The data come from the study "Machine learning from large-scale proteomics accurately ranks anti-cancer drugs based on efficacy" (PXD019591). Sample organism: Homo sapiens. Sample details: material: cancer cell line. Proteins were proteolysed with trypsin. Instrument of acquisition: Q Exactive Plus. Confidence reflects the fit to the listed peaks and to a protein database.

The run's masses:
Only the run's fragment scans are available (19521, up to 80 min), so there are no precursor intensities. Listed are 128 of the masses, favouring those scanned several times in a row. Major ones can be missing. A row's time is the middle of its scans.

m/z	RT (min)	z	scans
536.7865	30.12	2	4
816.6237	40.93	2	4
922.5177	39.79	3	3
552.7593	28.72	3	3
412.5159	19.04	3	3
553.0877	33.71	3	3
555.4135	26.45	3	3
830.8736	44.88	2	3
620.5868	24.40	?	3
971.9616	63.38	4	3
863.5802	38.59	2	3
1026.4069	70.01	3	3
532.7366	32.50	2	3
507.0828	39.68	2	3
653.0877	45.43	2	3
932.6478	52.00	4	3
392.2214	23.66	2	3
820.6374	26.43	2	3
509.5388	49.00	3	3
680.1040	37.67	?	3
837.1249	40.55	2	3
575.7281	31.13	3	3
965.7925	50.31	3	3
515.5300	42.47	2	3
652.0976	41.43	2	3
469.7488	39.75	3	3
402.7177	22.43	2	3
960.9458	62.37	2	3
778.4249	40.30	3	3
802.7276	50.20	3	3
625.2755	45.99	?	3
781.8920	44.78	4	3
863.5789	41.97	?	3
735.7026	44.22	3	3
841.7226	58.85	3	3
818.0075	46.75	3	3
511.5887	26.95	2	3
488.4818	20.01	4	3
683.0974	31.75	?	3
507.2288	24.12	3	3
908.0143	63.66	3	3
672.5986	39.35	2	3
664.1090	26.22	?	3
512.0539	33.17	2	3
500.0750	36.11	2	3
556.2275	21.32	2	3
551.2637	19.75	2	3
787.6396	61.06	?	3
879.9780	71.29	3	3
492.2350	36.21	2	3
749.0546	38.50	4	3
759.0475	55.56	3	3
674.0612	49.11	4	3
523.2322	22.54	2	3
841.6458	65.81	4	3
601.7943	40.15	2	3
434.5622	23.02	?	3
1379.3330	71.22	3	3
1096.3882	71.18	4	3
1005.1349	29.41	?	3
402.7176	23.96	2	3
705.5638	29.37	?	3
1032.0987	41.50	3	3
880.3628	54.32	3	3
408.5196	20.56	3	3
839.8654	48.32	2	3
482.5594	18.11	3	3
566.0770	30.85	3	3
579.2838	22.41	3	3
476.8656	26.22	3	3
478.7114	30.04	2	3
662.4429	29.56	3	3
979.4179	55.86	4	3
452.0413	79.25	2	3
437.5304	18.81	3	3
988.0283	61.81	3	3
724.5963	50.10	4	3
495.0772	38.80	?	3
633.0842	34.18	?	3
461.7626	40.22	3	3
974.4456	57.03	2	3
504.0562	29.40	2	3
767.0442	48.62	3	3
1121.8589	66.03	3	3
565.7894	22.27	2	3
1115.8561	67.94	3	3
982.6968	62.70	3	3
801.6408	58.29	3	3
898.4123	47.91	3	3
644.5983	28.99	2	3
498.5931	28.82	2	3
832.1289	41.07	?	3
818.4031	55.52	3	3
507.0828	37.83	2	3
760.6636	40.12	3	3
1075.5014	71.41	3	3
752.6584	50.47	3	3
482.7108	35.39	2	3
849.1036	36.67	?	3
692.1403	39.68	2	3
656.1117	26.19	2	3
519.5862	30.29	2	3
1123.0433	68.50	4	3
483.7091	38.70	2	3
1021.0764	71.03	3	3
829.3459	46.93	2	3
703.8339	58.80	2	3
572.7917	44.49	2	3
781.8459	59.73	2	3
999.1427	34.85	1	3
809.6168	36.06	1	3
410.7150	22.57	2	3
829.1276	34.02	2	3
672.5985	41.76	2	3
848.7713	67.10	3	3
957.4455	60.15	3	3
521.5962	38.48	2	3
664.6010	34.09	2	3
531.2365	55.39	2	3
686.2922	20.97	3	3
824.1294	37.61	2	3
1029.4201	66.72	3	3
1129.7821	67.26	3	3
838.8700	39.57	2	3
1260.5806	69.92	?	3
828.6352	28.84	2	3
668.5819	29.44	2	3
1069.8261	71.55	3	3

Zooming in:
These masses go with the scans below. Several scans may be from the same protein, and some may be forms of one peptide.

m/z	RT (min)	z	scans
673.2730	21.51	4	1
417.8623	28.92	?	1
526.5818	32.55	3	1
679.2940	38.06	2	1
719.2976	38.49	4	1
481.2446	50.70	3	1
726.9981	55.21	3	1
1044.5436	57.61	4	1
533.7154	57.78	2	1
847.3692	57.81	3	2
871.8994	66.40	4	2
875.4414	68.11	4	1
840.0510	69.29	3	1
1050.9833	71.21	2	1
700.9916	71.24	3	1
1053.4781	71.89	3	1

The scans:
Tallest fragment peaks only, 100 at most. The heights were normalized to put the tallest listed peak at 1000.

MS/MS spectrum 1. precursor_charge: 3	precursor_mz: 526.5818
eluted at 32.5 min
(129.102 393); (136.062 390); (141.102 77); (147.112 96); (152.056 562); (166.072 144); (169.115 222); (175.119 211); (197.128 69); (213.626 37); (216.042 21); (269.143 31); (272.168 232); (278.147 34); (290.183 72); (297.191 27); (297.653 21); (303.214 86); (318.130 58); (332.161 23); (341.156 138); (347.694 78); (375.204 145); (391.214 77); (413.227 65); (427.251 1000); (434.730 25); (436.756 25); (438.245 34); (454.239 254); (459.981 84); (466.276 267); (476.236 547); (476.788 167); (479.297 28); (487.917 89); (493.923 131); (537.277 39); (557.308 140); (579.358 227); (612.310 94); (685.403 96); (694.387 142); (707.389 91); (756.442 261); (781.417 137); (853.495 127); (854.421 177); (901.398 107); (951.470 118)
Interpreted peaks:
175.119,y1 +R
303.214,y2 +K
466.276,y3 +Y
579.358,y4 +L
290.183,y4^2
694.387,y5 +D
347.694,y5^2
781.417,y6 +S
391.214,y6^2
434.730,y7^2 +S
341.156,b3-H3PO4
454.239,b4-H3PO4
278.147,b5-H3PO4^2
318.130,b5-H2O^2
612.310,b6-H3PO4
901.398,b9-H3PO4
493.923,precursor-H3PO4^3
Top hit: RDS(ph)LTGSSDLYKR (prob. 0.95); else RDSLT(ph)GSSDLYKR (prob. 0.05)

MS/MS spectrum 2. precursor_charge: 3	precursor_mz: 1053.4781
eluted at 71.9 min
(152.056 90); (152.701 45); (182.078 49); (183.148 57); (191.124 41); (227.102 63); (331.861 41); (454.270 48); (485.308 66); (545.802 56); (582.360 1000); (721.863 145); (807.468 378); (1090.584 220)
Interpreted peaks:
485.308,y4
582.360,y5 +P
807.468,y7 +PQ
1090.584,y10 +PGE
545.802,y10^2
721.863,y14-H3PO4^2
227.102,internal PE
Top hit: LSLTS(ph)DPEEGDPLALGPES(ph)PGEPQPPQLK (prob. 0.25); else LS(ph)LTSDPEEGDPLALGPES(ph)PGEPQPPQLK (prob. 0.20); else LSLT(ph)SDPEEGDPLALGPES(ph)PGEPQPPQLK (prob. 0.10)

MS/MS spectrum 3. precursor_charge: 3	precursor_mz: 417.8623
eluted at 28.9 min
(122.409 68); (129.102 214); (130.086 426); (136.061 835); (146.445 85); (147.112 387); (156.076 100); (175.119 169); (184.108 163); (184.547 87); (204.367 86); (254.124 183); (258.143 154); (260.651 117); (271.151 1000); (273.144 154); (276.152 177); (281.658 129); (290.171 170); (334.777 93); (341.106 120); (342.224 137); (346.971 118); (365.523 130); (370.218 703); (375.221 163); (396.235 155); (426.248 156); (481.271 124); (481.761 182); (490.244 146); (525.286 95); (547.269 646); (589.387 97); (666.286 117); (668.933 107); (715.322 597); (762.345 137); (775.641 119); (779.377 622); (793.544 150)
Interpreted peaks:
147.112,y1 +K
276.152,y2 +E
375.221,y3 +V
490.244,y4 +D
547.269,y5 +G
271.151,b2 +NR
370.218,b3 +V
129.102,y1-H2O
130.086,y1-NH3
258.143,y2-H2O
254.124,b2-NH3
779.377,b8-H3PO4
342.224,a3
Top hit: NRVPS(ph)AGDVEK (prob. 0.99)

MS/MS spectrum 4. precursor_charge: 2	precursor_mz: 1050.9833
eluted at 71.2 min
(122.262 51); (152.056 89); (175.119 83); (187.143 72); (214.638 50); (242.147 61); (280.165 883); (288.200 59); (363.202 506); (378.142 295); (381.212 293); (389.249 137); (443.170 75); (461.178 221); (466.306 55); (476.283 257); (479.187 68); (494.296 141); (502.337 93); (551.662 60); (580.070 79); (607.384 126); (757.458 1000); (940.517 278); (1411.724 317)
Interpreted peaks:
175.119,y1 +R
288.200,y2 +L
389.249,y3 +T
502.337,y4 +L
757.458,y7 +PGT
378.142,b3 +S(ph)PL
479.187,b4 +T
940.517,y9-H3PO4
1411.724,y13-H3PO4
280.165,b3-H3PO4
381.212,b4-H3PO4
461.178,b4-H2O
494.296,b5-H3PO4
607.384,b6-H3PO4
242.147,internal LQ
Top hit: S(ph)PLTILQDDNS(ph)PGTLTLR (prob. 0.99)

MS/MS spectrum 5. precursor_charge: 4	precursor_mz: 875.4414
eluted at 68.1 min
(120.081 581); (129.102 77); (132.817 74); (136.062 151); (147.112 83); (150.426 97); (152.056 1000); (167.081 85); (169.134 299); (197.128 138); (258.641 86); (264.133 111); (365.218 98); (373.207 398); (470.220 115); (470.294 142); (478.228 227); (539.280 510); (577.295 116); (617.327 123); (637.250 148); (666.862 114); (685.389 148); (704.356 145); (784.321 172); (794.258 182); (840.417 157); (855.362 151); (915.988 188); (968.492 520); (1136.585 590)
Interpreted peaks:
147.112,y1 +K
373.207,y3 +PE
637.250,y5 +PS(ph)
784.321,y6 +F
855.362,y7 +A
470.294,b4
968.492,b9
1136.585,b11 +PA
617.327,b12^2 +P
666.862,b13^2 +V
129.102,y1-H2O
539.280,y5-H3PO4
169.134,b3-H2O^2
197.128,internal PV
365.218,internal PAPV
470.220,internal PADVS
478.228,internal PPPAD
577.295,internal PPPADV
120.081,imm. F
Top hit: KILDPNTGEPAPVLSSPPPADVSTFLAFPS(ph)PEK (prob. 0.90)

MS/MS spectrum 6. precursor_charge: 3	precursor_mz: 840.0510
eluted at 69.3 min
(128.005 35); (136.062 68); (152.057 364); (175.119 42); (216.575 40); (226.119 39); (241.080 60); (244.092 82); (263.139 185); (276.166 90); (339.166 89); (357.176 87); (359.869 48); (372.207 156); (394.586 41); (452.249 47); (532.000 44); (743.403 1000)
Interpreted peaks:
175.119,y1 +R
276.166,y2 +T
743.403,y6
372.207,y6^2
244.092,b2 +EN
357.176,b3 +L
339.166,b3-H2O
452.249,b4-H2O
226.119,internal PQ
Top hit: ENLLIGSTSY(ph)VEEEMPQIETR (prob. 0.30); else ENLLIGS(ph)TSYVEEEMPQIETR (prob. 0.20); else ENLLIGSTS(ph)YVEEEMPQIETR (prob. 0.20); else ENLLIGST(ph)SYVEEEMPQIETR (prob. 0.10)

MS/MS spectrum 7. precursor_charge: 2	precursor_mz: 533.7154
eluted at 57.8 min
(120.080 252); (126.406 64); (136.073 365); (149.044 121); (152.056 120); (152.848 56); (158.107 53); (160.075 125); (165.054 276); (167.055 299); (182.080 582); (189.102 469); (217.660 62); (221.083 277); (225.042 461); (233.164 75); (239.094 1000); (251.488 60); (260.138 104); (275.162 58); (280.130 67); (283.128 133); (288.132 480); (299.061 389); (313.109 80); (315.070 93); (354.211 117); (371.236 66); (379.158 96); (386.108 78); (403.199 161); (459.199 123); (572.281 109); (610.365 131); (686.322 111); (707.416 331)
Interpreted peaks:
182.080,y1 +Y
283.128,y2 +T
315.070,b2 +S(ph)F
386.108,b3 +A
379.158,y3-H2O
288.132,b3-H3PO4
459.199,b5-H3PO4
572.281,b6-H3PO4
686.322,b7-H3PO4
120.080,imm. F
136.073,imm. Y
Top hit: S(ph)FAGNLNTY (prob. 0.99)

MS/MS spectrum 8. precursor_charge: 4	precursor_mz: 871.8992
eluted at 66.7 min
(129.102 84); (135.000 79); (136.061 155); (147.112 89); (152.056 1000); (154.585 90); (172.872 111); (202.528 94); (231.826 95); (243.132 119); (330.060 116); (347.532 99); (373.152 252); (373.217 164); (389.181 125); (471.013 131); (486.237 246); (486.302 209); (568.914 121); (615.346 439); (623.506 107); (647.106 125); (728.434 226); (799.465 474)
Interpreted peaks:
373.217,y3 +PTR
486.302,y4 +L
615.346,y5 +E
728.434,y6 +L
799.465,y7 +A
Top hit: S(ph)HDDGNIDLESDSFLKFDSEPSAVALELPTR (prob. 0.25); else SHDDGNIDLESDSFLKFDSEPS(ph)AVALELPTR (prob. 0.10); else SHDDGNIDLESDSFLKFDS(ph)EPSAVALELPTR (prob. 0.10); else SHDDGNIDLES(ph)DSFLKFDSEPSAVALELPTR (prob. 0.05)

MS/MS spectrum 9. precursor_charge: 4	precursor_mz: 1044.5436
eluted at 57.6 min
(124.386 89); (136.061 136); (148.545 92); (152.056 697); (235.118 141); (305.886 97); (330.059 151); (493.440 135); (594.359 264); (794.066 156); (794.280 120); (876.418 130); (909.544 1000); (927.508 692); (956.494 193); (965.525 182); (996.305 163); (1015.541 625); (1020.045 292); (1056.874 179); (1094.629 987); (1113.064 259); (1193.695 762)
Interpreted peaks:
909.544,y8
1094.629,y10 +NA
1193.695,y11 +V
927.508,y17^2
594.359,b6
1020.045,precursor-H3PO4^4
235.118,internal PH
Top hit: KPGTPLPPPATS(ph)PSSPRPLS(ph)PVPHVNNVVNAPLSINIPR (prob. 0.15); else KPGTPLPPPATS(ph)PSS(ph)PRPLSPVPHVNNVVNAPLSINIPR (prob. 0.15); else KPGTPLPPPATSPSS(ph)PRPLS(ph)PVPHVNNVVNAPLSINIPR (prob. 0.10)

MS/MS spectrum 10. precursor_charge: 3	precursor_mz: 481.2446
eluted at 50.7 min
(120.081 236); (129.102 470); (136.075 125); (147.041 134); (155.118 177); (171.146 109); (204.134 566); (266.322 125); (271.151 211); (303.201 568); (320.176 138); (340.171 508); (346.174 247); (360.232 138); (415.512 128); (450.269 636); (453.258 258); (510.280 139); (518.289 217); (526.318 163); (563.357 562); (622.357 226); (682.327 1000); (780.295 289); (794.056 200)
Interpreted peaks:
204.134,y2 +GK
303.201,y3 +V
450.269,y4 +F
563.357,y5 +L
271.151,b2 +RN
780.295,b7
129.102,y1-H2O
340.171,b3-H3PO4
453.258,b4-H3PO4
510.280,b5-H3PO4
682.327,b7-H3PO4
120.081,imm. F
Top hit: RNS(ph)LGGDVLFVGK (prob. 0.99)

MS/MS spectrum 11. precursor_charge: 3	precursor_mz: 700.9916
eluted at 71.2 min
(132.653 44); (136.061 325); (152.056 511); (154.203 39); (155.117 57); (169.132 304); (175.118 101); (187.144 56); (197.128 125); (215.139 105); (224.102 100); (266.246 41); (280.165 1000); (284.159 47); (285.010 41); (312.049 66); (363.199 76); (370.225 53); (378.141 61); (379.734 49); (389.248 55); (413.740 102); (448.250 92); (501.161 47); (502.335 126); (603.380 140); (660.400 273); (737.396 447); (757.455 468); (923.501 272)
Same neutral mass as scan 4, in a different charge state and at about the same time. The peaks in common include that scan's b3, y1, y3, y4 and y7.
Interpreted peaks:
175.118,y1 +R
389.248,y3 +TL
502.335,y4 +L
603.380,y5 +T
660.400,y6 +G
757.455,y7 +P
378.141,b3 +S(ph)PL
370.225,y7-H2O^2
413.740,y8-H3PO4^2
280.165,b3-H3PO4
187.144,internal LT-CO
197.128,internal LT-H2O
215.139,internal LT
Top hit: S(ph)PLTILQDDNS(ph)PGTLTLR (prob. 0.85)

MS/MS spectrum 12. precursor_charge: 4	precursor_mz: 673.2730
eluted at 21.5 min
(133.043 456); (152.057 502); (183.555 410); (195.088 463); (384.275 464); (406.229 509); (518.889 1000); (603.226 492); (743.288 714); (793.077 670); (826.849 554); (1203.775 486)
Interpreted peaks:
406.229,y4
195.088,b2 +HG
743.288,b15-H3PO4^2
133.043,imm. C(cam)
Top hit: HGPSSSHMHNTGADS(ph)PSC(cam)SNGVASTK (prob. 0.25); else HGPSSS(ph)HMHNTGADSPSC(cam)SNGVASTK (prob. 0.05); else HGPSS(ph)SHMHNTGADSPSC(cam)SNGVASTK (prob. 0.05); else HGPS(ph)SSHMHNTGADSPSC(cam)SNGVASTK (prob. 0.05)

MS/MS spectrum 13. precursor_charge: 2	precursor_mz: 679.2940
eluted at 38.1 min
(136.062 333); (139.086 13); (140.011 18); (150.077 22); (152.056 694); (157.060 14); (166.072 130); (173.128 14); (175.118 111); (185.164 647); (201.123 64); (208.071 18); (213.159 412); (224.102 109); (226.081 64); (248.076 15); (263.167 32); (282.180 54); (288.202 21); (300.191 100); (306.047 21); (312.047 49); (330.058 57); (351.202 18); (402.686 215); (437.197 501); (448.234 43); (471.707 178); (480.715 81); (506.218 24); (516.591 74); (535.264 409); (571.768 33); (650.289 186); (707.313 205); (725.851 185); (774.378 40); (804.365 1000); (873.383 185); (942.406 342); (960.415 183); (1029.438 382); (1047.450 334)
Interpreted peaks:
175.118,y1 +R
288.202,y2 +L
448.234,y3 +C(cam)
535.264,y4 +S
650.289,y5 +D
707.313,y6 +G
804.365,y7 +P
402.686,y7^2
213.159,b2 +VL
300.191,b3 +S
873.383,y8-H3PO4
437.197,y8-H3PO4^2
960.415,y9-H3PO4
480.715,y9-H3PO4^2
1047.450,y10-H3PO4
282.180,b3-H2O
185.164,a2
173.128,internal LS-CO
201.123,internal LS
Top hit: VLSSS(ph)PGDSC(cam)LR (prob. 0.99)

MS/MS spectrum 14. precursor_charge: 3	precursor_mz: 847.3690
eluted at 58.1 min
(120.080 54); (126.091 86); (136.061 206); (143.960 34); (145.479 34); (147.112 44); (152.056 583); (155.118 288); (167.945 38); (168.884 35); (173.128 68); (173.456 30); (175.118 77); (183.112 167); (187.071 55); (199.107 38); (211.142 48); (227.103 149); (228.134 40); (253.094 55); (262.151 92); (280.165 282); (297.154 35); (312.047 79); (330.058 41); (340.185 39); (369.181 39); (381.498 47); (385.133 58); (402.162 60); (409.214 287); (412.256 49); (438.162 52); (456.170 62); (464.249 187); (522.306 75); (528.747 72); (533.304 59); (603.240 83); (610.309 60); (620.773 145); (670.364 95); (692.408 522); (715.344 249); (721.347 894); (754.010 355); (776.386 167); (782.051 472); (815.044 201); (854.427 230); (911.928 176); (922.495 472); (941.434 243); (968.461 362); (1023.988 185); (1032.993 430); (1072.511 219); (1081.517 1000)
Interpreted peaks:
175.118,y1 +R
262.151,y2 +S
409.214,y3 +F
522.306,y4 +L
692.408,y6 +GL
922.495,y8 +TE
754.010,y19^3
854.427,y15-H3PO4^2
911.928,y16-H3PO4^2
968.461,y17-H3PO4^2
1032.993,y18-H3PO4^2
1081.517,y19-H3PO4^2
183.112,b2-H3PO4
280.165,b3-H3PO4
253.094,a2
187.071,internal EG
199.107,internal PE-CO
211.142,internal LP
227.103,internal PE
340.185,internal LPE
120.080,imm. F
Top hit: S(ph)LPELDRDKS(ph)DSDTEGLLFSR (prob. 0.60); else S(ph)LPELDRDKSDS(ph)DTEGLLFSR (prob. 0.35)

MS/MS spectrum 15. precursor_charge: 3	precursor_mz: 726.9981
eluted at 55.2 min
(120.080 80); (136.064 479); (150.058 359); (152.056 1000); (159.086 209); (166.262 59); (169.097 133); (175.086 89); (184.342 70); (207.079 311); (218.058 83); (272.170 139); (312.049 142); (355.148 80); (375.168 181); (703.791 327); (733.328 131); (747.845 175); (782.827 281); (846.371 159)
Interpreted peaks:
150.058,y1 +M
207.079,y2 +G
375.168,y4 +PA
703.791,b13^2
846.371,b15^2 +WV
747.845,b14-H3PO4^2
Top hit: LSSESHHGGS(ph)PIHWVLPAGM (prob. 0.55); else LSSES(ph)HHGGSPIHWVLPAGM (prob. 0.10); else LS(ph)SESHHGGSPIHWVLPAGM (prob. 0.10); else LSS(ph)ESHHGGSPIHWVLPAGM (prob. 0.10)

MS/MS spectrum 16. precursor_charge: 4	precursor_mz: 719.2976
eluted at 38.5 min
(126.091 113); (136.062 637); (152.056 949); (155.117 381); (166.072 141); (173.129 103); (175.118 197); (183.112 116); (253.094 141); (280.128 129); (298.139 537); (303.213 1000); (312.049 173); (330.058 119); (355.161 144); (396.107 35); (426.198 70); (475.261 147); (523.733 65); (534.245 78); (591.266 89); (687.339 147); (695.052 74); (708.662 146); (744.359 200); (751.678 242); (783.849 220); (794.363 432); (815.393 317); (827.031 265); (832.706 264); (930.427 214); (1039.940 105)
Interpreted peaks:
175.118,y1 +R
303.213,y2 +K
475.261,y4 +GD
687.339,y6 +PD
744.359,y7 +G
815.393,y8 +A
930.427,y9 +D
534.245,y10^2 +H
591.266,y11^2 +N
827.031,y23^3
183.112,b2-H3PO4
298.139,b3-H3PO4
355.161,b4-H3PO4
426.198,b5-H3PO4
253.094,a2
Top hit: S(ph)LDGAEFSRPAS(ph)VSENHDAGPDGDKR (prob. 0.40); else S(ph)LDGAEFS(ph)RPASVSENHDAGPDGDKR (prob. 0.30); else S(ph)LDGAEFSRPASVS(ph)ENHDAGPDGDKR (prob. 0.30)

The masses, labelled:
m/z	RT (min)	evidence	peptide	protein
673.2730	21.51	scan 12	HGPSSSHMHNTGADS(ph)PSC(cam)SNGVASTK (only a guess)	RANBP10, if the peptide is right
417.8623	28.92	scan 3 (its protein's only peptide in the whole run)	NRVPS(ph)AGDVEK	TOMM34 (rests on one peptide)
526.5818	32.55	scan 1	RDS(ph)LTGSSDLYKR (site uncertain)	PUM1
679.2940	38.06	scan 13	VLSSS(ph)PGDSC(cam)LR	PUM1
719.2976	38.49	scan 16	S(ph)LDGAEFSRPAS(ph)VSENHDAGPDGDKR (site uncertain)	EPB41L1
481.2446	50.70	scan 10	RNS(ph)LGGDVLFVGK	XRN2
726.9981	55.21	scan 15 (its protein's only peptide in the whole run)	LSSESHHGGS(ph)PIHWVLPAGM (site uncertain)	YTHDC1 (rests on one peptide)
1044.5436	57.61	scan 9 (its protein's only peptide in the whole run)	KPGTPLPPPATS(ph)PSSPRPLS(ph)PVPHVNNVVNAPLSINIPR (only a guess)	PPP2R3A, if the peptide is right (rests on one peptide)
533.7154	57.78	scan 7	S(ph)FAGNLNTY	PFKP
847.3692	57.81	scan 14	S(ph)LPELDRDKS(ph)DSDTEGLLFSR (site uncertain)	EPB41L1
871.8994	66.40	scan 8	S(ph)HDDGNIDLESDSFLKFDSEPSAVALELPTR (only a guess)	SON, if the peptide is right
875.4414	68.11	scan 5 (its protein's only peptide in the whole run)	KILDPNTGEPAPVLSSPPPADVSTFLAFPS(ph)PEK	RANGAP1 (rests on one peptide)
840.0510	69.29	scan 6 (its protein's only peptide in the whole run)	ENLLIGSTSY(ph)VEEEMPQIETR (site uncertain)	ECT2 (rests on one peptide)
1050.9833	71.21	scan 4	S(ph)PLTILQDDNS(ph)PGTLTLR	CDCA3
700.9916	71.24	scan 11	S(ph)PLTILQDDNS(ph)PGTLTLR	CDCA3
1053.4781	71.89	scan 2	LSLTS(ph)DPEEGDPLALGPES(ph)PGEPQPPQLK (only a guess)	FKBP15, if the peptide is right

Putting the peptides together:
- Scans 1 and 13: 2 peptides of Pumilio homolog 1 (PUM1, Q14671). These scans cover residues 225-236 and 707-719 of its 1186 residues.
- Scans 14 and 16: 2 peptides of Band 4.1-like protein 1 (EPB41L1, Q9H4G0). These scans cover residues 430-455 and 639-659 of its 881 residues.